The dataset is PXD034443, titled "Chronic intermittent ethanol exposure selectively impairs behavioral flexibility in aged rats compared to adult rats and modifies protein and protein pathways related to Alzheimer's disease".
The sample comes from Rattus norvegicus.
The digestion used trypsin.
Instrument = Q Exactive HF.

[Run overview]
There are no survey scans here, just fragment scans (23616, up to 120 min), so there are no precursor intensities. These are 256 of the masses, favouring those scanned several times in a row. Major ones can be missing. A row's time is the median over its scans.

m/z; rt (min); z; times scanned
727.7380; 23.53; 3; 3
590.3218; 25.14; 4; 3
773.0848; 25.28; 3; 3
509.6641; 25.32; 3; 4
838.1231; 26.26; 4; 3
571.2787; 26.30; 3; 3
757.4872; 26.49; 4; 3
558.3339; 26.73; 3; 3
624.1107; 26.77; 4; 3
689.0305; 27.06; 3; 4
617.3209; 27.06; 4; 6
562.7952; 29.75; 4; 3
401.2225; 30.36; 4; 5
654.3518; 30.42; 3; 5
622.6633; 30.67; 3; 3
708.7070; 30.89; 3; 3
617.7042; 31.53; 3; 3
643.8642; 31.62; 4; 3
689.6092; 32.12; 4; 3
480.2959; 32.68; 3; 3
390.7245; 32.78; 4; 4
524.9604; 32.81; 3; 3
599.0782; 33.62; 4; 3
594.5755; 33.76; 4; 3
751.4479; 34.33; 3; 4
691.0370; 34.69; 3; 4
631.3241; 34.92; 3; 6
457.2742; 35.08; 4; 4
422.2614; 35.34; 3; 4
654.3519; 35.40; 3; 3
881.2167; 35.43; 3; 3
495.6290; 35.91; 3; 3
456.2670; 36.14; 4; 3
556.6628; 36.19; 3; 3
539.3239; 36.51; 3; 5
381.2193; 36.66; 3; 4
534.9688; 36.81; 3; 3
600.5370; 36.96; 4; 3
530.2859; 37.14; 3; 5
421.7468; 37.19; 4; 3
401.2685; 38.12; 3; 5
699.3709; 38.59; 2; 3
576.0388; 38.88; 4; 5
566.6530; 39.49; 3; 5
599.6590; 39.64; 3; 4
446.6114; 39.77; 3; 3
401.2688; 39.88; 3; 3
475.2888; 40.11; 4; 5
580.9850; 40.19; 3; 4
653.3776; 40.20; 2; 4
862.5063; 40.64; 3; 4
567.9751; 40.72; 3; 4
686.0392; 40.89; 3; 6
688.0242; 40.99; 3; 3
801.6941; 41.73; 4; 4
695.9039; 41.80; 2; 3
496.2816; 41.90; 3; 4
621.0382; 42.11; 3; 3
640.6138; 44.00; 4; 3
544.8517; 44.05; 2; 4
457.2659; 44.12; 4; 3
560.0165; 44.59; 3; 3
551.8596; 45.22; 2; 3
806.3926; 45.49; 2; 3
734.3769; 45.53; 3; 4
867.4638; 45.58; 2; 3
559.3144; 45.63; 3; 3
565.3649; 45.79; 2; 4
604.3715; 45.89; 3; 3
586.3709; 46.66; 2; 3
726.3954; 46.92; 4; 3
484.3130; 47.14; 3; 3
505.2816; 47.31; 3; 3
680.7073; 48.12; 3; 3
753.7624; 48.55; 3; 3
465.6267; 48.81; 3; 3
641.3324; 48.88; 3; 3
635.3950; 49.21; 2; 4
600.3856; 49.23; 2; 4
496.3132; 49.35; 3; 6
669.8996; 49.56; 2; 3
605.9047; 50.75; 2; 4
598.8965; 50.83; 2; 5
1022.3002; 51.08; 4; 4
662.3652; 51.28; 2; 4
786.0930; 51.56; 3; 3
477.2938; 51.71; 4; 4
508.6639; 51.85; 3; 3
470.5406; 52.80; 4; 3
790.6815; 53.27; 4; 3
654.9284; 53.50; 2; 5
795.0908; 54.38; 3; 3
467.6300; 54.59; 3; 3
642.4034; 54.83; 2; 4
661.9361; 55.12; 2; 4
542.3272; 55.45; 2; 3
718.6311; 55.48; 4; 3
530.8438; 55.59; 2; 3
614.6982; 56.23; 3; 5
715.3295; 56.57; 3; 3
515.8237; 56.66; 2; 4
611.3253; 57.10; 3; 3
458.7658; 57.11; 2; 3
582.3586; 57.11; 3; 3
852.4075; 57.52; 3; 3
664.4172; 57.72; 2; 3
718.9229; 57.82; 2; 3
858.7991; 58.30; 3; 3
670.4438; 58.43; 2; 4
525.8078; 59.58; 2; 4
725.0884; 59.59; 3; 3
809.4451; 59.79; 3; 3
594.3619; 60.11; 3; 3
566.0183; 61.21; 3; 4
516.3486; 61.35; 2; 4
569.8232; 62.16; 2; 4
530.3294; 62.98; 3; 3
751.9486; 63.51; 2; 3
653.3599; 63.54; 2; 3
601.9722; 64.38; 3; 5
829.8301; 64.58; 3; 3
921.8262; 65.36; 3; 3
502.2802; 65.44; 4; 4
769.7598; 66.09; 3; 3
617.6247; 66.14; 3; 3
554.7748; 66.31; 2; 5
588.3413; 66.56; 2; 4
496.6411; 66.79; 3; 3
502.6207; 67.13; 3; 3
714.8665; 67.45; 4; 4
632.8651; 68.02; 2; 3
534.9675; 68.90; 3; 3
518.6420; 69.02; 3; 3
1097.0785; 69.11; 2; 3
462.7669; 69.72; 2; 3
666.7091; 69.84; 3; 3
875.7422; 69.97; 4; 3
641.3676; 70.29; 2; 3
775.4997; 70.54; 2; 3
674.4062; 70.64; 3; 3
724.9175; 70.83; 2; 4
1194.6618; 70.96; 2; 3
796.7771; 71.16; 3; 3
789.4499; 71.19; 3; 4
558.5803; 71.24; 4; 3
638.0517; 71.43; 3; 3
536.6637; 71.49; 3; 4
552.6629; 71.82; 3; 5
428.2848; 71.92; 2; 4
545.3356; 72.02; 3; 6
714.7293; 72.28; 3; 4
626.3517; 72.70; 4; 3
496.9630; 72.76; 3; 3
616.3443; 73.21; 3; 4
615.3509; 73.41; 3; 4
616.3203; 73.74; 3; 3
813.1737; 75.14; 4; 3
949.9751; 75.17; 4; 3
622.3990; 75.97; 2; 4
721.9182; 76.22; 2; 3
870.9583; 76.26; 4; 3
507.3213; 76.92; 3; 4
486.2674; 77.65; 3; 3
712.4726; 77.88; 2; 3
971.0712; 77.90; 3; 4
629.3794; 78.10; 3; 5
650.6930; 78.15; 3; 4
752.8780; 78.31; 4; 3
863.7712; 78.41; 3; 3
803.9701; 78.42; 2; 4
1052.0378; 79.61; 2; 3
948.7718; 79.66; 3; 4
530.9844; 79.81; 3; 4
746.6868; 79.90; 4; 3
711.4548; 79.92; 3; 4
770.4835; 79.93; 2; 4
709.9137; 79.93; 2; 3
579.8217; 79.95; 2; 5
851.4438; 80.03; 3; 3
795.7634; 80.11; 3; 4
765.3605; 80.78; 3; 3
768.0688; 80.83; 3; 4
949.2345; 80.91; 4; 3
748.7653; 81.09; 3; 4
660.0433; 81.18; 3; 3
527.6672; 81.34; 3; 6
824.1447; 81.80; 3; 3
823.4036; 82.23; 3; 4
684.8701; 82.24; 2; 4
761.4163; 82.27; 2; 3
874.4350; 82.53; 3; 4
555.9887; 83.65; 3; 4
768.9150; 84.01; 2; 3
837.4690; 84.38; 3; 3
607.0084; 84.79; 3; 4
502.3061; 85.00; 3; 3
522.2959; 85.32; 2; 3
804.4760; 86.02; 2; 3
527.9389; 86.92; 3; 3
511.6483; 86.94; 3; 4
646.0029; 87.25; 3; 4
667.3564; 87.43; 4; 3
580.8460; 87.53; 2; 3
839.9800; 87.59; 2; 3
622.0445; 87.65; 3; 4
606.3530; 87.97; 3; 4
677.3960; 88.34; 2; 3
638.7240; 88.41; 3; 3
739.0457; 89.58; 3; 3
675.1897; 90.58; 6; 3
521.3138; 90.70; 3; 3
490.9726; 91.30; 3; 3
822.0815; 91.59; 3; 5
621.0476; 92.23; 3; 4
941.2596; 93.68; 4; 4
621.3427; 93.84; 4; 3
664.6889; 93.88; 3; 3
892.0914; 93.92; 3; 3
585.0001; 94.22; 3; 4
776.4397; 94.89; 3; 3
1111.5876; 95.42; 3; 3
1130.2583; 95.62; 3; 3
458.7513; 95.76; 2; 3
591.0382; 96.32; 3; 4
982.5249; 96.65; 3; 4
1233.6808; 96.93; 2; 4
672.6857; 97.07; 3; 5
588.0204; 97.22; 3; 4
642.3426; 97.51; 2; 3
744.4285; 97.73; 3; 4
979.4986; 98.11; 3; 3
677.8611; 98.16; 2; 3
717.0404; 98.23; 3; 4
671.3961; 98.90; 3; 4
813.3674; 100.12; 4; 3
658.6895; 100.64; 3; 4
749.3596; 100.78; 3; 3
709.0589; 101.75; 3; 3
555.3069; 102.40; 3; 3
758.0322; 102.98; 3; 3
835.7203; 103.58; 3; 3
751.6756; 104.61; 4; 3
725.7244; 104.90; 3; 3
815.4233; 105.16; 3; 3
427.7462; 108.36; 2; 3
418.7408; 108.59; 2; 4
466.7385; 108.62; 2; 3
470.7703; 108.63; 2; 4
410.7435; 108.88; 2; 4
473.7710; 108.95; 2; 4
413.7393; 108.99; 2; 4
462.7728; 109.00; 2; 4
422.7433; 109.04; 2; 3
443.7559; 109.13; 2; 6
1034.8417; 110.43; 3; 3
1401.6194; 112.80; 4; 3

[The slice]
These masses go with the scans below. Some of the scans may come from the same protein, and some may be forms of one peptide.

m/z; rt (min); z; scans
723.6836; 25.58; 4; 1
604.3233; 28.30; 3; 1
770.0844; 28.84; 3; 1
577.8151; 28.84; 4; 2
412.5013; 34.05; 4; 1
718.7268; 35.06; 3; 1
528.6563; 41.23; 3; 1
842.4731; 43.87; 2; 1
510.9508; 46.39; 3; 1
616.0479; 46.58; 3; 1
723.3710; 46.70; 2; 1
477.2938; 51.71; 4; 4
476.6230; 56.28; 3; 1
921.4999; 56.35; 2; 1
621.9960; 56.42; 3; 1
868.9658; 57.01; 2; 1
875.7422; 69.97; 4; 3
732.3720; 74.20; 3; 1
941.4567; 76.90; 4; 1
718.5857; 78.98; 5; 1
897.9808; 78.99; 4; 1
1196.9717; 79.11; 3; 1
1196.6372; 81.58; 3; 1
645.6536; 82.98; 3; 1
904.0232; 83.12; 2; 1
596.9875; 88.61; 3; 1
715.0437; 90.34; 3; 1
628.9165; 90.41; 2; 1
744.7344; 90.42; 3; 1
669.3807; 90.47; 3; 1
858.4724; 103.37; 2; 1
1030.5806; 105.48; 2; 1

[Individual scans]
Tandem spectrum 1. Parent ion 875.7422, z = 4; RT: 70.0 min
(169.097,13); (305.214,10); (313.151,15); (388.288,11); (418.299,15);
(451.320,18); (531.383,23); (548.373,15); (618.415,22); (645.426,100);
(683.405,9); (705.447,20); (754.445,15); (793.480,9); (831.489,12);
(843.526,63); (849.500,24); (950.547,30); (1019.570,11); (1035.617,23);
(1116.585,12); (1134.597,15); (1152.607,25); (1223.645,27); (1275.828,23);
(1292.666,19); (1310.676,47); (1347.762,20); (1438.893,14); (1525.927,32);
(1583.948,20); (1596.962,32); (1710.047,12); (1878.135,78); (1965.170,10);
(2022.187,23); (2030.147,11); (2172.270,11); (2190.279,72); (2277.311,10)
Peak labels: 645.426 [y3], 1878.135 [y12], 2190.279 [y16], 843.526 [y5], 1310.676 [b11], 1525.927 [y8], 1596.962 [y9], 950.547 [b7], 1223.645 [b10], 1152.607 [b9], 849.500 [b6], 531.383 [b2], 2022.187 [y14], 1275.828 [y6], 618.415 [b3], 705.447 [b4], 1292.666 [b11-H2O], 451.320 [y1], 1134.597 [b9-H2O], 418.299 [b1], 313.151 [internal-SPAG], 548.373 [y2], 754.445 [internal-ASYK(tmtpro)], 1438.893 [y7], 169.097 [internal-PA], 1710.047 [y10], 831.489 [b6-H2O], 1019.570 [b8-H2O], 2172.270 [y16-H2O], 1965.170 [y13], 305.214 [whole tag], 2277.311 [y17], 683.405 [internal-SYK(tmtpro)]
Proposed peptide: (tmtpro)-LLSSSGTSDASPAGSPALASYK(tmtpro)PTPPK(tmtpro) [99%]
Source protein: Coiled-coil domain containing 92 (Ccdc92, A0ABK0LGU1)

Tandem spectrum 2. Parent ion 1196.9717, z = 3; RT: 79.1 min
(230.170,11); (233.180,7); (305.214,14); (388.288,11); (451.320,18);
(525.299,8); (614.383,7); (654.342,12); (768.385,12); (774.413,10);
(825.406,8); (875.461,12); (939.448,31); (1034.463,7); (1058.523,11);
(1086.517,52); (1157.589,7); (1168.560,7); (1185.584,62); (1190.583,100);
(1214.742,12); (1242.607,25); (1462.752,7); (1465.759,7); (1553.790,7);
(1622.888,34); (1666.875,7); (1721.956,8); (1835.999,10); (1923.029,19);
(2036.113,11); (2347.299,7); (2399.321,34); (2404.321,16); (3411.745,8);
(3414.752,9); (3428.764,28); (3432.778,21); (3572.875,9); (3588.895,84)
Peak labels: 1190.583 [y7], 3588.895 [prec], 1185.584 [b8], 1086.517 [b7], 1622.888 [y8], 2399.321 [b17], 939.448 [b6], 1242.607 [b9], 1923.029 [y11], 451.320 [y1], 2404.321 [y16], 305.214 [whole tag], 875.461 [y4], 654.342 [b3], 768.385 [b4], 1058.523 [a7], 2036.113 [y12], 774.413 [y3], 1835.999 [y10], 1721.956 [y9], 825.406 [b5], 525.299 [b2], 614.383 [y2], 1666.875 [b13], 1553.790 [b12], 1168.560 [b8-NH3], 2347.299 [y15], 1157.589 [a8]
Proposed peptide: (tmtpro)-GYENGNFVGPTIISNVK(tmtpro)PSMTC(cam)YK(tmtpro) [99%]
Source protein: Methylmalonate-semialdehyde/malonate-semialdehyde dehydrogenase [acylating], mitochondrial (Aldh6a1, Q02253)

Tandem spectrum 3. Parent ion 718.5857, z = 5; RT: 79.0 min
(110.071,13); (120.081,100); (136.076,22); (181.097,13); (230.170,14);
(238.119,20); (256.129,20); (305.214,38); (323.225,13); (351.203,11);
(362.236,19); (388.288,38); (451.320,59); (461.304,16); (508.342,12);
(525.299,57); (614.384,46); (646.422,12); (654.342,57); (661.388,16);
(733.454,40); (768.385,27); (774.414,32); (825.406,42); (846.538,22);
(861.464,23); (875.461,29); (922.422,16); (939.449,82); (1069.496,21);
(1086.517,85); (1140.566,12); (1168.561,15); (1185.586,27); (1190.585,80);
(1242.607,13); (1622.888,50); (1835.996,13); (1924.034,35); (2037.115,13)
Same neutral mass as scan 2, in a different charge state and at about the same time. Shared peaks include that scan's b9, y1, y2, y3, y4, y7, y8 and y10.
Peak labels: 120.081 [imm(F)], 1086.517 [b7], 939.449 [b6], 1190.585 [y7], 451.320 [y1], 654.342 [b3], 525.299 [b2], 1622.888 [y8], 614.384 [y2], 825.406 [b5], 733.454 [internal-SNVK(tmtpro)], 305.214 [whole tag], 774.414 [y3], 875.461 [y4], 1185.586 [b8], 768.385 [b4], 136.076 [imm(Y)], 1069.496 [b7-NH3], 256.129 [internal-GPT], 238.119 [internal-GPT-H2O], 362.236 [b1], 922.422 [b6-NH3], 1168.561 [b8-NH3], 1835.996 [y10], 1242.607 [b9], 646.422 [internal-NVK(tmtpro)]
Proposed peptide: (tmtpro)-GYENGNFVGPTIISNVK(tmtpro)PSMTC(cam)YK(tmtpro) [99%]
Source protein: Methylmalonate-semialdehyde/malonate-semialdehyde dehydrogenase [acylating], mitochondrial (Aldh6a1, Q02253)

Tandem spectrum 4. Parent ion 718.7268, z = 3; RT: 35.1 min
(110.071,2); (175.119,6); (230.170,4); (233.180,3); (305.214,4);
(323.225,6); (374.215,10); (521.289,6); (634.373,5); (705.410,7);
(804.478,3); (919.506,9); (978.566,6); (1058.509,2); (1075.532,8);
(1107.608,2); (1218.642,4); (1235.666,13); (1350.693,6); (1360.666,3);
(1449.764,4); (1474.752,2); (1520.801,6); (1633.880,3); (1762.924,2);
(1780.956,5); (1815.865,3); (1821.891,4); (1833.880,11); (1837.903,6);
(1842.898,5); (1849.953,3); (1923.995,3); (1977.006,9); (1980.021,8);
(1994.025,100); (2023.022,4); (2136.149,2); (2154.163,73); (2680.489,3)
Peak labels: 2154.163 [prec], 1235.666 [y8], 374.215 [y3], 919.506 [b6], 705.410 [b4], 1520.801 [y11], 521.289 [b2], 175.119 [y1], 978.566 [y6], 1350.693 [y9], 1780.956 [b11], 634.373 [b3], 1449.764 [y10], 1218.642 [y8-NH3], 305.214 [whole tag], 804.478 [b5], 1633.880 [y12], 1107.608 [y7], 1762.924 [y13]
Proposed peptide: (tmtpro)-SEIAVDQEGK(tmtpro)DQAR [99%]
Source protein: Ras and Rab interactor 1 (Rin1, M0R999)

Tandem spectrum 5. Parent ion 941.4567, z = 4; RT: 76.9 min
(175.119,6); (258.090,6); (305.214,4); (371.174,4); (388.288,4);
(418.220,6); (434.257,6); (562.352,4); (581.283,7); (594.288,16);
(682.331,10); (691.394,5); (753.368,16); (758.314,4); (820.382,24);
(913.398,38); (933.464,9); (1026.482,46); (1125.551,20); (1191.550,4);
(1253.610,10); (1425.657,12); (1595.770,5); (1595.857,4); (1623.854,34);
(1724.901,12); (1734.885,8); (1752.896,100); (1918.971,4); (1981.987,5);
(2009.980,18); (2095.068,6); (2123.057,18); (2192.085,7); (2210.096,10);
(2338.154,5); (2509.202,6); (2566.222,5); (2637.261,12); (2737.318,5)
Peak labels: 1752.896 [b9], 1026.482 [y8], 913.398 [y7], 1623.854 [b8], 820.382 [b4], 1125.551 [y9], 2009.980 [b11], 2123.057 [b12], 594.288 [b2], 753.368 [y6], 1425.657 [y13], 1724.901 [a9], 682.331 [y5], 1253.610 [y11], 2210.096 [b13], 933.464 [b5], 1734.885 [b9-H2O], 2192.085 [b13-H2O], 581.283 [y4], 258.090 [internal-C(cam)P], 418.220 [y3], 175.119 [y1], 434.257 [b1], 2095.068 [a12], 2338.154 [b14], 691.394 [internal-EEK(tmtpro)], 1981.987 [a11], 2737.318 [b19], 1595.857 [a8], 1191.550 [b7], 562.352 [internal-EK(tmtpro)], 305.214 [whole tag], 371.174 [internal-PC(cam)L]
Proposed peptide: (tmtpro)-EC(cam)PELEEK(tmtpro)EPC(cam)LSQGDGAVLC(cam)ATYGWR [99%]
Source protein: Thrombospondin type-1 domain-containing protein 7A (Thsd7a, F1MA97)

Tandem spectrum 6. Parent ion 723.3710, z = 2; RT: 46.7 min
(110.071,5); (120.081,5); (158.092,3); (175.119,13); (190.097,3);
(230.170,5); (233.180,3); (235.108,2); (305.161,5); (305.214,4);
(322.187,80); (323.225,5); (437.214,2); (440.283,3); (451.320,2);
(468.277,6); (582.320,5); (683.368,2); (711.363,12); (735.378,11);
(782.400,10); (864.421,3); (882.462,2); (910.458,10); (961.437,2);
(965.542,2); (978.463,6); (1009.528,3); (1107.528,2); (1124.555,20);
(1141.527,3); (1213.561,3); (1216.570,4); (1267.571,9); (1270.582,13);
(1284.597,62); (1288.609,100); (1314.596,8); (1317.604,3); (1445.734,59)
Peak labels: 322.187 [y2], 1445.734 [prec], 1124.555 [b7], 175.119 [y1], 711.363 [b3], 735.378 [y6], 782.400 [b4], 910.458 [b5], 468.277 [b1], 978.463 [y8], 305.161 [y2-NH3], 120.081 [imm(F)], 582.320 [b2], 305.214 [whole tag], 158.092 [y1-NH3], 1009.528 [b6], 440.283 [a1], 864.421 [y7], 437.214 [y3], 1107.528 [b7-NH3], 961.437 [y8-NH3], 882.462 [a5], 683.368 [a3]
Proposed peptide: (tmtpro)-YNEAQVDFR [99%]
Source protein: Syntaxin 3, isoform CRA_a (Stx3, A6I0B5)

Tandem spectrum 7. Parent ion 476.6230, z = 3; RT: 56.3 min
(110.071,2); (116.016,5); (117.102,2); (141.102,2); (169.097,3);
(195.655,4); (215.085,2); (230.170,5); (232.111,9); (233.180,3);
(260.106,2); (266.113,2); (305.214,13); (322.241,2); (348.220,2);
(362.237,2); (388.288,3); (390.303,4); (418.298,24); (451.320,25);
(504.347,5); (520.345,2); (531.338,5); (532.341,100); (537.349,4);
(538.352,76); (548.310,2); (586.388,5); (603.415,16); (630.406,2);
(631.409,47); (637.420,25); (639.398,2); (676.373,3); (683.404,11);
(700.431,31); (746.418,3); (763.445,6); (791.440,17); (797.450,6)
Peak labels: 532.341 [b2], 538.352 [y2], 631.409 [b3], 637.420 [y3], 451.320 [y1], 418.298 [b1], 791.440 [b4], 603.415 [a3], 305.214 [whole tag], 232.111 [internal-VC(cam)-CO], 763.445 [a4], 797.450 [y4], 504.347 [a2], 390.303 [a1], 260.106 [internal-VC(cam)], 520.345 [y2-H2O]
Proposed peptide: (tmtpro)-LNVC(cam)VSK(tmtpro) [99%]
Source protein: Heterogeneous nuclear ribonucleoprotein L-like (Hnrnpll, A0ABK0M262)

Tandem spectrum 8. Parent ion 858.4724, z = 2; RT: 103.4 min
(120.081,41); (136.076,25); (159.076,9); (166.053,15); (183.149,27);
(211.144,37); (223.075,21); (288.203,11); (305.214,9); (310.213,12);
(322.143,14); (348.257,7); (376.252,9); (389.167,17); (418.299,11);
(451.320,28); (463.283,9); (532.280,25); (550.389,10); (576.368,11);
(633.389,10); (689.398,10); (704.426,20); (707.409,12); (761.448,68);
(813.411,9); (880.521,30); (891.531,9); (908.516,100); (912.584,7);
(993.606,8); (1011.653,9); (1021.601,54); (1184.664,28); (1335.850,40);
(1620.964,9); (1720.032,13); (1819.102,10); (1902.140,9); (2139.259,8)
Peak labels: 908.516 [b7], 761.448 [b6], 1021.601 [b8], 120.081 [imm(F)], 211.144 [internal-PL], 880.521 [a7], 1184.664 [b9], 183.149 [internal-PL-CO], 136.076 [imm(Y)], 532.280 [y5], 223.075 [y2], 704.426 [b5], 166.053 [y1], 322.143 [y3], 310.213 [internal-PLV], 576.368 [b3], 633.389 [b4], 159.076 [y2-CH4SO], 305.214 [whole tag], 463.283 [b2], 376.252 [b1], 993.606 [a8], 348.257 [a1]
Proposed peptide: (tmtpro)-ASIGAGFIYPLVGM(ox) [99%]
Source protein: Monofunctional C1-tetrahydrofolate synthase, mitochondrial (Mthfd1l, B2GUZ3)

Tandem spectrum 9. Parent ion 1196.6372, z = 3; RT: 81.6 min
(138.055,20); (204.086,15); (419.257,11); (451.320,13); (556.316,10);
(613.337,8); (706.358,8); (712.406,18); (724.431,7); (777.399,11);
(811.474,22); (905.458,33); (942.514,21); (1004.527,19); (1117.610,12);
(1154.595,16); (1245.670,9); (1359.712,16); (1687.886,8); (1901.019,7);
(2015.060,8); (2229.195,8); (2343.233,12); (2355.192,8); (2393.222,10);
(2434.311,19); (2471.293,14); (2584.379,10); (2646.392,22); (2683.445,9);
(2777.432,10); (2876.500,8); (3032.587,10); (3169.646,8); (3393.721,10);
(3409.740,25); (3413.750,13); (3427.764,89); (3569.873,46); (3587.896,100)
Peak labels: 3587.896 [prec], 905.458 [y10], 811.474 [b5], 2646.392 [y23], 942.514 [b6], 2434.311 [y21], 1004.527 [y11], 712.406 [b4], 1154.595 [b8], 1359.712 [y14], 2471.293 [b17], 1117.610 [y12], 2343.233 [b16], 419.257 [b1], 777.399 [y8], 2584.379 [b18], 3032.587 [y27], 2777.432 [y24], 556.316 [b2], 2683.445 [b19], 1245.670 [y13], 613.337 [b3], 1687.886 [y17], 2015.060 [b13], 3169.646 [y28], 706.358 [y7], 2229.195 [b15], 2876.500 [y25], 1901.019 [b12]
Proposed peptide: (tmtpro)-NHGVVMPDANK(tmtpro)ENTLNQLVGAAFGAAGQR [99%]
Source protein: Methylmalonate-semialdehyde/malonate-semialdehyde dehydrogenase [acylating], mitochondrial (Aldh6a1, Q02253)

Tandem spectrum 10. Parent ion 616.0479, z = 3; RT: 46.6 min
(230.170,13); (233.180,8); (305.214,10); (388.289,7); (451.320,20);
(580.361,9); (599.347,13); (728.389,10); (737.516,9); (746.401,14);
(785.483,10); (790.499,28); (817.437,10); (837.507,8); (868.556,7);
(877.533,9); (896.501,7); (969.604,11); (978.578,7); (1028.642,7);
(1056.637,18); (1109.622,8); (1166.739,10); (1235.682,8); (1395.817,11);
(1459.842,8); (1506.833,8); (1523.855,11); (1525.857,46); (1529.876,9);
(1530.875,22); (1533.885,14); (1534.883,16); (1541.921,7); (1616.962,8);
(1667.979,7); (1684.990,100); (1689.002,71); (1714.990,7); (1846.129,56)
Peak labels: 1846.129 [prec], 790.499 [y4], 451.320 [y1], 1056.637 [b4], 969.604 [b3], 1395.817 [b7], 305.214 [whole tag], 580.361 [y2], 737.516 [b1], 877.533 [y5], 1109.622 [y7], 1028.642 [a4], 978.578 [y6], 868.556 [b2]
Proposed peptide: (tmtpro)-K(tmtpro)MTSPLEK(tmtpro) [99%]
Source protein: Malic enzyme (Me2, A0A0G2K502)

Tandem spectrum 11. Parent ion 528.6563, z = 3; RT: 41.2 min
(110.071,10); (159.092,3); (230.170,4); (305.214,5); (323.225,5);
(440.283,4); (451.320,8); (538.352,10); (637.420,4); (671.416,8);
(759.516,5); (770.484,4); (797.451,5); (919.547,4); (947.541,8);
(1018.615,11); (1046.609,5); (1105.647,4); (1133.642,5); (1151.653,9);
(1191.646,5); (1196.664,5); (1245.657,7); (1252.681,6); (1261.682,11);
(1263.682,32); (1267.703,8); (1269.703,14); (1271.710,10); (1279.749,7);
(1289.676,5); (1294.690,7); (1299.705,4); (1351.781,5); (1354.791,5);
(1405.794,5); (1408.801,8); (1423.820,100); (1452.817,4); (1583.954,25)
Against scan 7, the neutral mass is about 156.10 Da heavier. The peaks in common include that scan's y1, y2, y3 and y4. Moved by the same mass: scan 7's b4 to 947.541 (b5 here).
Peak labels: 1583.954 [prec], 1018.615 [a6], 538.352 [y2], 451.320 [y1], 671.416 [b3-NH3], 947.541 [b5], 1133.642 [b7], 305.214 [whole tag], 1046.609 [b6], 797.451 [y4], 919.547 [a5], 637.420 [y3], 770.484 [b4-NH3], 1105.647 [a7]
Proposed peptide: (tmtpro)-RLNVC(cam)VSK(tmtpro) [99%]
Source protein: Heterogeneous nuclear ribonucleoprotein L-like (Hnrnpll, A0ABK0M262)

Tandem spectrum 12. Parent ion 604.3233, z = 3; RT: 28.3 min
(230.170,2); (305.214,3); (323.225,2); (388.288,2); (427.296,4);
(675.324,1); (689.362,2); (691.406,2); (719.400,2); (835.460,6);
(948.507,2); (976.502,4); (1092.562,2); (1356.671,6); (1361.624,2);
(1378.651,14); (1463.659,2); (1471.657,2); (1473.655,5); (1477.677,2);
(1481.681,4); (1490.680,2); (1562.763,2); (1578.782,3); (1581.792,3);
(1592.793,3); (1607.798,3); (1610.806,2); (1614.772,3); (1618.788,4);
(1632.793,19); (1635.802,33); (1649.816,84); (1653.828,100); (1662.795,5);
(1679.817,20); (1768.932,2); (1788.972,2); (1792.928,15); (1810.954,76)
Peak labels: nothing assigned
Proposed peptide: unknown

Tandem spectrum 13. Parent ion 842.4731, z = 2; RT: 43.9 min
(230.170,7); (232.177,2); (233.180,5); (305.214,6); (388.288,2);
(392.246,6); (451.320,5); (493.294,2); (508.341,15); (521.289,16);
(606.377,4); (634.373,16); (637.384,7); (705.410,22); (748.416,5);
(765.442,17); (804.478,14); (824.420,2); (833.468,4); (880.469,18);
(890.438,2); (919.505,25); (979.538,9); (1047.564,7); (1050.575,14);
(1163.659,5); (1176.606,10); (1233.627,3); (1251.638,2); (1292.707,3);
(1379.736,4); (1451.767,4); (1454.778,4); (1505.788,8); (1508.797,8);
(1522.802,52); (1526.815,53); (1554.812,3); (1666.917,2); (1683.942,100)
Against scan 4, this peptide measures about 470.23 Da lighter. Recurring here: scan 4's b2, b3, b4, b5 and b6. Shifted by that mass: that scan's y6 to 508.341 (y2 here), y7 to 637.384 (y3 here), y8 to 765.442 (y4 here), y9 to 880.469 (y5 here), y10 to 979.538 (y6 here).
Peak labels: 1683.942 [prec], 919.505 [b6], 705.410 [b4], 880.469 [y5], 765.442 [y4], 521.289 [b2], 634.373 [b3], 508.341 [y2], 804.478 [b5], 1050.575 [y7], 1176.606 [b8], 979.538 [y6], 1047.564 [b7], 637.384 [y3], 305.214 [whole tag], 392.246 [b1], 748.416 [y4-NH3], 1163.659 [y8], 451.320 [y1], 833.468 [prec-H2O^2], 606.377 [a3], 1292.707 [y9], 1233.627 [b9], 493.294 [a2]
Proposed peptide: (tmtpro)-SEIAVDQEGK(tmtpro) [99%]
Source protein: Ras and Rab interactor 1 (Rin1, M0R999)

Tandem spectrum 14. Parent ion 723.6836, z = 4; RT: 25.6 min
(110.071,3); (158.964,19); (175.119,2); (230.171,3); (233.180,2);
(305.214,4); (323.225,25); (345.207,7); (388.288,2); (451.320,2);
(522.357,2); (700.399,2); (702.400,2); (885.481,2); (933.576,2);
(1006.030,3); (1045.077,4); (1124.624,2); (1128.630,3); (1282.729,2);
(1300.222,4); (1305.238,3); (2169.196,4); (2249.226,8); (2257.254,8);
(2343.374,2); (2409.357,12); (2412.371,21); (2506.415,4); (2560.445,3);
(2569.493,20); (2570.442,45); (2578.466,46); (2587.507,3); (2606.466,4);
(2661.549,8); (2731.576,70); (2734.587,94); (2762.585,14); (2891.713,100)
Peak labels: nothing assigned
Proposed peptide: unassigned

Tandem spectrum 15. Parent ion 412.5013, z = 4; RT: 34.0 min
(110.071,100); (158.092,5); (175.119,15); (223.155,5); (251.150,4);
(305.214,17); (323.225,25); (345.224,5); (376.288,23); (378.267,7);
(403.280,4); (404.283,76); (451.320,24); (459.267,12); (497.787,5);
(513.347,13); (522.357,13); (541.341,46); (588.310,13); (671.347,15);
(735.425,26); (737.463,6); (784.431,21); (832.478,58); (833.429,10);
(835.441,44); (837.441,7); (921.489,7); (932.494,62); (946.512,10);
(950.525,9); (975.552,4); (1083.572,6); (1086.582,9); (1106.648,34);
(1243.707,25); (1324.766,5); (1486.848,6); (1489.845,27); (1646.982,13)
Peak labels: nothing assigned
Proposed peptide: unidentified

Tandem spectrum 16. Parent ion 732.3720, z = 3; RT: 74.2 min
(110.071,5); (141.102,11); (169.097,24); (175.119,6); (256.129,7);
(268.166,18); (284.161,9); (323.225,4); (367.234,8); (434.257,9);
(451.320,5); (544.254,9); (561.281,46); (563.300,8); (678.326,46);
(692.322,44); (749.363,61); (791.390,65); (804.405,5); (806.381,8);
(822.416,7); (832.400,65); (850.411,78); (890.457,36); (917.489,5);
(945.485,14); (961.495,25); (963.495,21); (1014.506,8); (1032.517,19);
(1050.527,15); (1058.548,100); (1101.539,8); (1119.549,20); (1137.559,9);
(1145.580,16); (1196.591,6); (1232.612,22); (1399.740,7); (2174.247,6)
Peak labels: 1058.548 [y10], 850.411 [b5], 832.400 [b5-H2O], 791.390 [y7], 749.363 [b4], 561.281 [y5], 678.326 [b3], 692.322 [y6], 890.457 [y8], 961.495 [y9], 169.097 [internal-PA], 1232.612 [y12], 963.495 [b6], 1119.549 [b8-H2O], 1032.517 [b7-H2O], 268.166 [internal-PAV], 1145.580 [y11], 1050.527 [b7], 945.485 [b6-H2O], 141.102 [internal-PA-CO], 1137.559 [b8], 434.257 [b1], 544.254 [y5-NH3], 563.300 [b2], 367.234 [internal-PAVV], 822.416 [a5], 256.129 [internal-SPA], 175.119 [y1]
Proposed peptide: (tmtpro)-EEDATLSSPAVVMPTMGR [99%]
Source protein: Methylmalonate-semialdehyde/malonate-semialdehyde dehydrogenase [acylating], mitochondrial (Aldh6a1, Q02253)

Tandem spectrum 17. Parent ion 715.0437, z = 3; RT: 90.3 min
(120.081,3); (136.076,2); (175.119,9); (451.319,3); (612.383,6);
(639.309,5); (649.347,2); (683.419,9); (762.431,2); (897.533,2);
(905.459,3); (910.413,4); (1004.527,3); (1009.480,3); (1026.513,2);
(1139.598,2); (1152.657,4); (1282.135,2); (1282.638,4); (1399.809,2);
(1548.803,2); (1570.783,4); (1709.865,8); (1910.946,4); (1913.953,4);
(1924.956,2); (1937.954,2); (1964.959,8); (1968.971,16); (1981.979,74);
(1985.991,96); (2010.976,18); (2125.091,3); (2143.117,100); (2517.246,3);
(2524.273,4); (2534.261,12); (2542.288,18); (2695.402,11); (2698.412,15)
Peak labels: nothing assigned
Proposed peptide: unidentified

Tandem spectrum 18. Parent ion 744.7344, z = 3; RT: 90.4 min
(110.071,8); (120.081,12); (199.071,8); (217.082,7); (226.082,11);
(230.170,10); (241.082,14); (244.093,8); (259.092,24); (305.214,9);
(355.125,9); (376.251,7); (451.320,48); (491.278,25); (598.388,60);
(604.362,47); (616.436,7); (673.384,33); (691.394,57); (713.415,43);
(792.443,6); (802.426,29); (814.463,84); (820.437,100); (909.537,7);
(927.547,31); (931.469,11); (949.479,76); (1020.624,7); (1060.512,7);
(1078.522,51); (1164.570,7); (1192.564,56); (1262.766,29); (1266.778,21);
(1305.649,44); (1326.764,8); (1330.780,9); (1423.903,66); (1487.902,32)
Peak labels: 820.437 [b5], 814.463 [y4], 949.479 [b6], 598.388 [y2], 691.394 [b4], 1192.564 [b8], 1078.522 [b7], 451.320 [y1], 604.362 [b3], 1305.649 [b9], 713.415 [y3], 673.384 [b4-H2O], 927.547 [y5], 802.426 [b5-H2O], 491.278 [b2], 259.092 [internal-EE], 241.082 [internal-EE-H2O], 120.081 [imm(F)], 226.082 [internal-EN-H2O], 931.469 [b6-H2O], 305.214 [whole tag], 244.093 [internal-EN], 199.071 [internal-SE-H2O], 217.082 [internal-SE], 909.537 [y5-H2O], 1060.512 [b7-H2O], 376.251 [b1], 1164.570 [a8], 792.443 [a5]
Proposed peptide: (tmtpro)-ADLSEEENLLTDFK(tmtpro) [99%]
Source protein: Receptor-type tyrosine-protein phosphatase zeta (Ptprz1, Q62656)

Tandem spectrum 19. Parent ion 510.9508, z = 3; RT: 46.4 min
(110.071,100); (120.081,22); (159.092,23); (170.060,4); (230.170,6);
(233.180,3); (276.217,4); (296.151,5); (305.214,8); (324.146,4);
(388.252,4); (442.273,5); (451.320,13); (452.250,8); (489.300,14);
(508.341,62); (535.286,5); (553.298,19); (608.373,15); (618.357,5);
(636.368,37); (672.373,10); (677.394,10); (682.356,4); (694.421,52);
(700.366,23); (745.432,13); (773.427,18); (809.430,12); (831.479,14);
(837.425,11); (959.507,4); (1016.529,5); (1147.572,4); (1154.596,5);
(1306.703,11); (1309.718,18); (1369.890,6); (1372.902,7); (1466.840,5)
Peak labels: 110.071 [imm(H)], 508.341 [y2], 694.421 [y3], 636.368 [b3-CH4SO], 159.092 [imm(W)], 700.366 [b3], 120.081 [imm(F)], 553.298 [b2], 773.427 [b4-CH4SO], 489.300 [b2-CH4SO], 831.479 [y4], 451.320 [y1], 809.430 [a4], 837.425 [b4], 677.394 [y3-NH3], 672.373 [a3], 452.250 [b1], 305.214 [whole tag], 296.151 [internal-HW-CO], 1016.529 [b6-CH4SO], 535.286 [b2-H2O], 324.146 [internal-HW], 682.356 [b3-H2O], 959.507 [b5-CH4SO]
Proposed peptide: (tmtpro)-M(ox)TFHWGK(tmtpro) [99%]
Source protein: Receptor-type tyrosine-protein phosphatase zeta (Ptprz1, Q62656)

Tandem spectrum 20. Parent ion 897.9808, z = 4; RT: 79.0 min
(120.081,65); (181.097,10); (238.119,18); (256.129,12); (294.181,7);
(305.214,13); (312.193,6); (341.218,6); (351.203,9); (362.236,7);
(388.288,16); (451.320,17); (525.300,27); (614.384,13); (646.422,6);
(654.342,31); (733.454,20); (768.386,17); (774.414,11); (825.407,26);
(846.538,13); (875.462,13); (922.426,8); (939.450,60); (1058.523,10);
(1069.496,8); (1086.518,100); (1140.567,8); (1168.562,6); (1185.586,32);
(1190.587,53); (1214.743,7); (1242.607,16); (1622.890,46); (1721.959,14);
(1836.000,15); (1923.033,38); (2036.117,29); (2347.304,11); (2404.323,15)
Same neutral mass as scan 2, in a different charge state and at about the same time. Shared peaks include scan 2's y7, y8, y9, y10, y11, y12, y15 and y16.
Peak labels: 1086.518 [b7], 120.081 [imm(F)], 939.450 [b6], 1190.587 [y7], 1622.890 [y8], 1923.033 [y11], 1185.586 [b8], 654.342 [b3], 2036.117 [y12], 525.300 [b2], 825.407 [b5], 733.454 [internal-SNVK(tmtpro)], 238.119 [internal-GPT-H2O], 768.386 [b4], 451.320 [y1], 1242.607 [b9], 1836.000 [y10], 2404.323 [y16], 1721.959 [y9], 875.462 [y4], 305.214 [whole tag], 614.384 [y2], 256.129 [internal-GPT], 774.414 [y3], 2347.304 [y15], 1058.523 [a7], 1069.496 [b7-NH3], 922.426 [b6-NH3], 362.236 [b1], 294.181 [internal-PTI-H2O], 312.193 [internal-PTI], 1168.562 [b8-NH3], 646.422 [internal-NVK(tmtpro)]
Proposed peptide: (tmtpro)-GYENGNFVGPTIISNVK(tmtpro)PSMTC(cam)YK(tmtpro) [99%]
Source protein: Methylmalonate-semialdehyde/malonate-semialdehyde dehydrogenase [acylating], mitochondrial (Aldh6a1, Q02253)

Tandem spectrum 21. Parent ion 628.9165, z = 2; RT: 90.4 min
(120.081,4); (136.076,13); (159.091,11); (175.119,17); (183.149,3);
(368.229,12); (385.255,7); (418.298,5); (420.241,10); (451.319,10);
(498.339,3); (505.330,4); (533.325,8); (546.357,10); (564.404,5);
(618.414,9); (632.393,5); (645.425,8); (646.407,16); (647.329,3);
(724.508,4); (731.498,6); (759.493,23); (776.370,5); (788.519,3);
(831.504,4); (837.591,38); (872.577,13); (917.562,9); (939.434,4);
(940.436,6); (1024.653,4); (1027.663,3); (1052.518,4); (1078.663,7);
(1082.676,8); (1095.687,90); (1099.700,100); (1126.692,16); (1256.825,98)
Peak labels: 1256.825 [prec], 837.591 [y7], 759.493 [b4], 175.119 [y1], 646.407 [b3], 872.577 [b5], 368.229 [y3-NH3], 420.241 [b1], 618.414 [a3], 533.325 [b2], 385.255 [y3], 731.498 [a4], 724.508 [y6], 505.330 [a2], 498.339 [y4]
Proposed peptide: (tmtpro)-DILLLPLR [99%]
Source protein: Ras and Rab interactor 1 (Rin1, M0R999)

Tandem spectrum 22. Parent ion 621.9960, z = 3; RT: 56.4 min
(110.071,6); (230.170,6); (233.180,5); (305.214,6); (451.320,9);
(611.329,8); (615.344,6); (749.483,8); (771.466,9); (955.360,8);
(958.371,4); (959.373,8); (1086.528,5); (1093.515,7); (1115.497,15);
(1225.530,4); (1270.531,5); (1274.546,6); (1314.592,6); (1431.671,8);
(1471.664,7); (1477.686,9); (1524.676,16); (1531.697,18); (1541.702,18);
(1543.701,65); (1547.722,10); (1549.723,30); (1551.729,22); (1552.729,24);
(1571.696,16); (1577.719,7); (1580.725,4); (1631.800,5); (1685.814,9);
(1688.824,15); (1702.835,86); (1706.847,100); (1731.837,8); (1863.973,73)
Peak labels: nothing assigned
Proposed peptide: no reliable match

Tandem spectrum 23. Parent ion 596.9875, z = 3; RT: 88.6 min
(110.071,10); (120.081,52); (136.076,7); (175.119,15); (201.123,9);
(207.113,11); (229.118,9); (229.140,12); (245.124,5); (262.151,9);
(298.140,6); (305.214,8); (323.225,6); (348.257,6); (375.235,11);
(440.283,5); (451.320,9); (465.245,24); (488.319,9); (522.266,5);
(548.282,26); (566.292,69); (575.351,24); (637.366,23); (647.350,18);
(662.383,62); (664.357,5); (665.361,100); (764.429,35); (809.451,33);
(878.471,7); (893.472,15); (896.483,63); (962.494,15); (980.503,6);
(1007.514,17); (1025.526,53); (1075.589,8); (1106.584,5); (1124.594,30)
Peak labels: 665.361 [b3], 566.292 [b2], 896.483 [y8], 662.383 [y6], 1025.526 [y9], 120.081 [imm(F)], 764.429 [b4], 809.451 [y7], 1124.594 [y10], 548.282 [b2-H2O], 465.245 [b1], 575.351 [y5], 637.366 [a3], 647.350 [b3-H2O], 1007.514 [y9-H2O], 962.494 [b6-H2O], 175.119 [y1], 893.472 [b5], 375.235 [y3], 201.123 [internal-TV], 262.151 [y2], 488.319 [y4], 229.118 [internal-VE], 305.214 [whole tag], 878.471 [y8-H2O], 980.503 [b6], 1106.584 [y10-H2O], 245.124 [y2-NH3]
Proposed peptide: (tmtpro)-C(cam)TVVESFSSLLSR [99%]
Source protein: Tetratricopeptide repeat protein 39B (Ttc39b, D3ZC96)

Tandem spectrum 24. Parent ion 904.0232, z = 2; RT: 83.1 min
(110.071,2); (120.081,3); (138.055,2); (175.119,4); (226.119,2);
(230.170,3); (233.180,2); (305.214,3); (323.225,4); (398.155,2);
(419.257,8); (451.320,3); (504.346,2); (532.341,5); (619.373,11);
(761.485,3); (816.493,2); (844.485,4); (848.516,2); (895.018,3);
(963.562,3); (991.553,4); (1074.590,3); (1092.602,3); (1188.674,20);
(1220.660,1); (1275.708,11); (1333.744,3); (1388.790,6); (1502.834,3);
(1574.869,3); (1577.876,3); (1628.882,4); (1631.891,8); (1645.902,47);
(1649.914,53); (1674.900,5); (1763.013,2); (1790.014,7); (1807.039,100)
Peak labels: 1807.039 [prec], 1188.674 [y10], 619.373 [b3], 1275.708 [y11], 419.257 [b1], 1388.790 [y12], 532.341 [b2], 844.485 [b5], 175.119 [y1], 991.553 [b6], 120.081 [imm(F)], 1333.744 [b9], 305.214 [whole tag], 1074.590 [b7-H2O], 895.018 [prec-H2O^2], 1092.602 [b7], 963.562 [y8], 816.493 [y7], 504.346 [a2], 1220.660 [b8]
Proposed peptide: (tmtpro)-NLSPQFTQLLVSR [99%]
Source protein: Peflin (Pef1, Q641Z8)

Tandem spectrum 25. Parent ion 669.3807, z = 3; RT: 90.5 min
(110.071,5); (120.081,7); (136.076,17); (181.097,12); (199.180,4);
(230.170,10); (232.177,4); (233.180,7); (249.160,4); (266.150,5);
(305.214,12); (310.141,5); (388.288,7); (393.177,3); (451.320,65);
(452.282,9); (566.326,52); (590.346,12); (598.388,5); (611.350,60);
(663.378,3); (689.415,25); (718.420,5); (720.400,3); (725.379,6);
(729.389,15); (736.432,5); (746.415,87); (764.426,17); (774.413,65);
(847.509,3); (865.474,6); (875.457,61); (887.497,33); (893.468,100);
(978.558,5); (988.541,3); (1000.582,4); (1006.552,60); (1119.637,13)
Peak labels: 893.468 [b5], 746.415 [b4-H2O], 451.320 [y1], 774.413 [y3], 875.457 [b5-H2O], 611.350 [y2], 1006.552 [b6], 566.326 [b2], 887.497 [y4], 136.076 [imm(Y)], 764.426 [b4], 1119.637 [b7], 305.214 [whole tag], 452.282 [b1], 120.081 [imm(F)], 865.474 [a5], 978.558 [a6], 736.432 [a4], 1000.582 [y5], 988.541 [b6-H2O], 663.378 [b3]
Proposed peptide: (tmtpro)-FNPTELIIYC(cam)K(tmtpro) [99%]
Source protein: Myotubularin related protein 10 (Mtmr10, G3V810)

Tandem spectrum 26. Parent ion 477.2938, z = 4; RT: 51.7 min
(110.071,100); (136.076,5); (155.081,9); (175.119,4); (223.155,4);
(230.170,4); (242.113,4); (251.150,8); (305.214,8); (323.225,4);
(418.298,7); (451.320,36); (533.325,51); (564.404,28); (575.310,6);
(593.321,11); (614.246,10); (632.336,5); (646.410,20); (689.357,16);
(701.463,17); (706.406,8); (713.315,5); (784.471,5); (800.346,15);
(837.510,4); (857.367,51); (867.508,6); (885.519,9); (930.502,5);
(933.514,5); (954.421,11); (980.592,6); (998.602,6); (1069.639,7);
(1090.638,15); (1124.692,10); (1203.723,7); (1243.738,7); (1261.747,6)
Peak labels: 110.071 [imm(H)], 533.325 [b2], 451.320 [y1], 564.404 [y2], 646.410 [b3], 701.463 [y3], 305.214 [whole tag], 251.150 [internal-IH], 418.298 [b1], 223.155 [internal-IH-CO]
Proposed peptide: (tmtpro)-LDIHTLAHHLK(tmtpro) [99%]
Source protein: GTPase activating protein and VPS9 domains 1 (Gapvd1, A0A8I5Y674)

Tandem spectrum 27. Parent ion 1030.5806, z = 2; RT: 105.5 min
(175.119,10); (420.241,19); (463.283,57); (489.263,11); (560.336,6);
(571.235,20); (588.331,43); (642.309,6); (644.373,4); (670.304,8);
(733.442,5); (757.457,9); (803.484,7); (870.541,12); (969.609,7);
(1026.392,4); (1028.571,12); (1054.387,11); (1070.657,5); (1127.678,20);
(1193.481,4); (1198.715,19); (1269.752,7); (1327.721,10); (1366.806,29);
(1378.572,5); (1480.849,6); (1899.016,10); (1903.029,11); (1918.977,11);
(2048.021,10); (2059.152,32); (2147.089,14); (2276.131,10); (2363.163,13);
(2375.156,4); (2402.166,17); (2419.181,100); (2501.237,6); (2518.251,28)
Peak labels: 1028.571 [y8], 175.119 [y1], 1327.721 [y11], 733.442 [b4]
Proposed peptide: (tmtpro)-TVLDAIDQMWLPVVR [60%]
Source protein: Phosphoglycerate mutase 1 (Pgam1, P25113), if the peptide is right

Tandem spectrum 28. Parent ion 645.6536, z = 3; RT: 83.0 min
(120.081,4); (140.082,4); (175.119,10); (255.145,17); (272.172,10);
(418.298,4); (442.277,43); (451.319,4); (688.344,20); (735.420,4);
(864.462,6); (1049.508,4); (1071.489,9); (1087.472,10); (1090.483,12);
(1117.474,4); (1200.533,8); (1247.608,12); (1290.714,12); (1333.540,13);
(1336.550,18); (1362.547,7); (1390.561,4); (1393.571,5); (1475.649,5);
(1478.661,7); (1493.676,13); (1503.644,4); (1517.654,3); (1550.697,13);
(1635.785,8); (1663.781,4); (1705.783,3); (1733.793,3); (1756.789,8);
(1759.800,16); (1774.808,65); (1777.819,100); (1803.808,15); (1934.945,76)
Peak labels: 1934.945 [prec], 442.277 [y4], 688.344 [y6], 255.145 [y2-NH3], 1550.697 [b11], 1493.676 [b10], 1247.608 [b8], 272.172 [y2], 175.119 [y1], 1071.489 [y9], 1200.533 [y10], 1635.785 [a12], 864.462 [b5], 735.420 [b4], 120.081 [imm(F)], 1663.781 [b12], 418.298 [b1], 1517.654 [y13]
Proposed peptide: (tmtpro)-LTSEEVFDMDGIPR with a sodium ion in place of a proton (+21.982 Da); the site is not settled [90%]
Source protein: Serine/threonine-protein phosphatase 2B catalytic subunit beta isoform (Ppp3cb, P20651)

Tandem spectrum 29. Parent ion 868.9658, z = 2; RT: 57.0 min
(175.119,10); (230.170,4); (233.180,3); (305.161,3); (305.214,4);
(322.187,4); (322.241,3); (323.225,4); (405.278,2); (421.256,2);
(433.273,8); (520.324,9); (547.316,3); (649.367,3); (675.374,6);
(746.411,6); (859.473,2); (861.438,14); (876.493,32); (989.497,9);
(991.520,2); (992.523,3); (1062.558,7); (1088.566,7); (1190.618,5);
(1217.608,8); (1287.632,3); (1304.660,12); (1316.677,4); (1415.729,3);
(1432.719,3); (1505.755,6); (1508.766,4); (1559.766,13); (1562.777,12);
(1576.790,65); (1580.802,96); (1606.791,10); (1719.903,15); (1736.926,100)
Peak labels: 1736.926 [prec], 876.493 [y7], 861.438 [b5], 1304.660 [y11], 175.119 [y1], 520.324 [y4], 989.497 [b6], 1217.608 [b8], 433.273 [b1], 1062.558 [y9], 1088.566 [b7], 675.374 [b3], 746.411 [b4], 1190.618 [y10], 322.187 [y2], 305.214 [whole tag], 1316.677 [b9], 547.316 [b2], 305.161 [y2-NH3], 649.367 [y5], 1287.632 [y11-NH3], 992.523 [y8+i], 405.278 [a1], 421.256 [y3], 859.473 [y7-NH3], 991.520 [y8]
Proposed peptide: (tmtpro)-QNQADQVEVVFR [99%]
Source protein: Mitochondrial ribosomal protein S30 (Mrps30, A0A8I6AUY4)

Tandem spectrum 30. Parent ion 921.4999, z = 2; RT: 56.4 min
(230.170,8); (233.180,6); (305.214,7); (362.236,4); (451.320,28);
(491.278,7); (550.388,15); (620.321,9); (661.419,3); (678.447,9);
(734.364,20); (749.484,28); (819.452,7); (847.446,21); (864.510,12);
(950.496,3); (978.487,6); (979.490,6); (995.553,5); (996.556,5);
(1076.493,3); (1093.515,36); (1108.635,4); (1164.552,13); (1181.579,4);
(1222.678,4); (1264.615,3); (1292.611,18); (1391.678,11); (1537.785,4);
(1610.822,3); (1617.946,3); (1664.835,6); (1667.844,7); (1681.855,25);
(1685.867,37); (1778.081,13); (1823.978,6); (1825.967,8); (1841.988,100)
Peak labels: 1841.988 [prec], 1093.515 [b7], 451.320 [y1], 749.484 [y4], 847.446 [b5], 734.364 [b4], 1292.611 [b9], 550.388 [y2], 1164.552 [b8], 864.510 [y5], 1391.678 [b10], 620.321 [b3], 678.447 [y3], 491.278 [b2], 819.452 [a5], 305.214 [whole tag], 979.490 [b6+i], 978.487 [b6], 996.556 [y6+i], 995.553 [y6], 1108.635 [y7], 1222.678 [y8], 362.236 [b1], 1264.615 [a9], 1076.493 [b7-NH3], 661.419 [y3-NH3], 950.496 [a6]
Proposed peptide: (tmtpro)-GEENLMDAQVK(tmtpro) [99%]
Source protein: T-complex protein 1 subunit theta (Cct8, D4ACB8)

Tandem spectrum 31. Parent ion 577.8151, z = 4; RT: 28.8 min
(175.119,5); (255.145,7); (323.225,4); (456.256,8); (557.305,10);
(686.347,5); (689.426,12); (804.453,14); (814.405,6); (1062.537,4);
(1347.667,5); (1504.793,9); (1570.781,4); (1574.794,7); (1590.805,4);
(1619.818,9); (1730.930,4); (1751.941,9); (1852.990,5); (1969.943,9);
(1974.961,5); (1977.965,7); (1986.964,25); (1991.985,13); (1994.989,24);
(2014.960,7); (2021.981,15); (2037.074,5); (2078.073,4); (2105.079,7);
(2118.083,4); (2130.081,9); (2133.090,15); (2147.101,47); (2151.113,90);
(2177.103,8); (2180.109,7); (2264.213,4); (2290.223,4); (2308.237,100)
Peak labels: 2308.237 [prec], 804.453 [b4], 689.426 [b3], 557.305 [y5], 1751.941 [b9], 1504.793 [y10], 1619.818 [y11], 456.256 [y4], 255.145 [y2-NH3], 814.405 [y7], 175.119 [y1], 686.347 [y6], 2037.074 [b12], 1852.990 [b10], 1062.537 [b6]
Proposed peptide: (tmtpro)-RLDDEEK(tmtpro)QETPSPR [99%]
Source protein: RALBP1 associated Eps domain containing 2 (Reps2, A0A8I6G7F0)

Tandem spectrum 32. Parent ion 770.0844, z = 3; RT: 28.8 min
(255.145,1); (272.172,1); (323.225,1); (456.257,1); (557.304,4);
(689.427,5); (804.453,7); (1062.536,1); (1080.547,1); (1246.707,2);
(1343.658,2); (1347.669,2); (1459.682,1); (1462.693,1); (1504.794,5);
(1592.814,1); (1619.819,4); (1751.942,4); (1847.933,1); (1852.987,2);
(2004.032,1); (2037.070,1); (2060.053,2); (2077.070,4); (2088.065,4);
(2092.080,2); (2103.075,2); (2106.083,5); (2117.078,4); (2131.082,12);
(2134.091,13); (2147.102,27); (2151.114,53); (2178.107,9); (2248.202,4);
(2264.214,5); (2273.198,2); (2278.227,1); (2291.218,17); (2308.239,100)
The same neutral mass as scan 31, in a different charge state and at about the same time. The peaks in common include scan 31's b6, b9, b10, b12, y4, y5, y10 and y11.
Peak labels: 2308.239 [prec], 804.453 [b4], 1504.794 [y10], 689.427 [b3], 1751.942 [b9], 557.304 [y5], 1619.819 [y11], 1852.987 [b10], 1246.707 [y8], 255.145 [y2-NH3], 2037.070 [b12], 456.257 [y4], 1847.933 [y13], 1062.536 [b6], 272.172 [y2]
Proposed peptide: (tmtpro)-RLDDEEK(tmtpro)QETPSPR [99%]
Source protein: RALBP1 associated Eps domain containing 2 (Reps2, A0A8I6G7F0)

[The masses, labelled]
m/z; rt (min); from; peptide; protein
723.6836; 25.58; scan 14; not assigned; -
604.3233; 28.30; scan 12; not assigned; -
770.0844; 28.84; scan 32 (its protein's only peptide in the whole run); (tmtpro)-RLDDEEK(tmtpro)QETPSPR; Reps2 (rests on one peptide)
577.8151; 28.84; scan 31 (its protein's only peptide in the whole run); (tmtpro)-RLDDEEK(tmtpro)QETPSPR; Reps2 (rests on one peptide)
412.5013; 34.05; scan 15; not assigned; -
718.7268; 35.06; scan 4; (tmtpro)-SEIAVDQEGK(tmtpro)DQAR; Rin1
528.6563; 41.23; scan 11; (tmtpro)-RLNVC(cam)VSK(tmtpro); Hnrnpll
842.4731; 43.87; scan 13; (tmtpro)-SEIAVDQEGK(tmtpro); Rin1
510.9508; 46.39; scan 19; (tmtpro)-M(ox)TFHWGK(tmtpro); Ptprz1
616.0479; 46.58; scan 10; (tmtpro)-K(tmtpro)MTSPLEK(tmtpro); Me2
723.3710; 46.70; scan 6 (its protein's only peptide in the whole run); (tmtpro)-YNEAQVDFR; Stx3 (rests on one peptide)
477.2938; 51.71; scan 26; (tmtpro)-LDIHTLAHHLK(tmtpro); Gapvd1
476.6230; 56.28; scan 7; (tmtpro)-LNVC(cam)VSK(tmtpro); Hnrnpll
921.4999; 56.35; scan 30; (tmtpro)-GEENLMDAQVK(tmtpro); Cct8
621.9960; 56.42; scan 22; not assigned; -
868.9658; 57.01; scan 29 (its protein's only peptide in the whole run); (tmtpro)-QNQADQVEVVFR; Mrps30 (rests on one peptide)
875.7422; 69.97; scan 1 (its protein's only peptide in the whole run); (tmtpro)-LLSSSGTSDASPAGSPALASYK(tmtpro)PTPPK(tmtpro); Ccdc92 (rests on one peptide)
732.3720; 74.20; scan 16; (tmtpro)-EEDATLSSPAVVMPTMGR; Aldh6a1
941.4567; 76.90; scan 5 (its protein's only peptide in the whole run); (tmtpro)-EC(cam)PELEEK(tmtpro)EPC(cam)LSQGDGAVLC(cam)ATYGWR; Thsd7a (rests on one peptide)
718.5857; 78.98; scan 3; (tmtpro)-GYENGNFVGPTIISNVK(tmtpro)PSMTC(cam)YK(tmtpro); Aldh6a1
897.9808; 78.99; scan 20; (tmtpro)-GYENGNFVGPTIISNVK(tmtpro)PSMTC(cam)YK(tmtpro); Aldh6a1
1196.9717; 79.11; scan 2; (tmtpro)-GYENGNFVGPTIISNVK(tmtpro)PSMTC(cam)YK(tmtpro); Aldh6a1
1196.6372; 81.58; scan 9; (tmtpro)-NHGVVMPDANK(tmtpro)ENTLNQLVGAAFGAAGQR; Aldh6a1
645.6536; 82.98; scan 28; (tmtpro)-LTSEEVFDMDGIPR and a sodium ion in place of a proton (+21.982 Da), position not fixed by the fragments; Ppp3cb
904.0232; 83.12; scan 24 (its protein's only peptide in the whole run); (tmtpro)-NLSPQFTQLLVSR; Pef1 (rests on one peptide)
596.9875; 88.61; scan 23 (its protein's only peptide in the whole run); (tmtpro)-C(cam)TVVESFSSLLSR; Ttc39b (rests on one peptide)
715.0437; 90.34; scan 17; not assigned; -
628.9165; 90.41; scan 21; (tmtpro)-DILLLPLR; Rin1
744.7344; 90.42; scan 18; (tmtpro)-ADLSEEENLLTDFK(tmtpro); Ptprz1
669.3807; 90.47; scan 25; (tmtpro)-FNPTELIIYC(cam)K(tmtpro); Mtmr10
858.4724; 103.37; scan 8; (tmtpro)-ASIGAGFIYPLVGM(ox); Mthfd1l
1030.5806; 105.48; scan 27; (tmtpro)-TVLDAIDQMWLPVVR (uncertain); Pgam1, if the peptide is right

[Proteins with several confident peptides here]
- Scans 2, 3, 9, 16 and 20: 3 peptides of Methylmalonate-semialdehyde/malonate-semialdehyde dehydrogenase [acylating], mitochondrial (Aldh6a1, Q02253). These scans cover residues 288-316, 392-415 and 518-535 of its 535 residues.
- Scans 4, 13 and 21: 3 peptides of Ras and Rab interactor 1 (Rin1, M0R999). These scans cover residues 176-183 and 766-779 of its 798 residues.
- Scans 7 and 11: 2 peptides of Heterogeneous nuclear ribonucleoprotein L-like (Hnrnpll, A0ABK0M262). These scans cover residues 450-457 of its 591 residues.
- Scans 18 and 19: 2 peptides of Receptor-type tyrosine-protein phosphatase zeta (Ptprz1, Q62656). These scans cover residues 126-132 and 573-586 of its 2316 residues.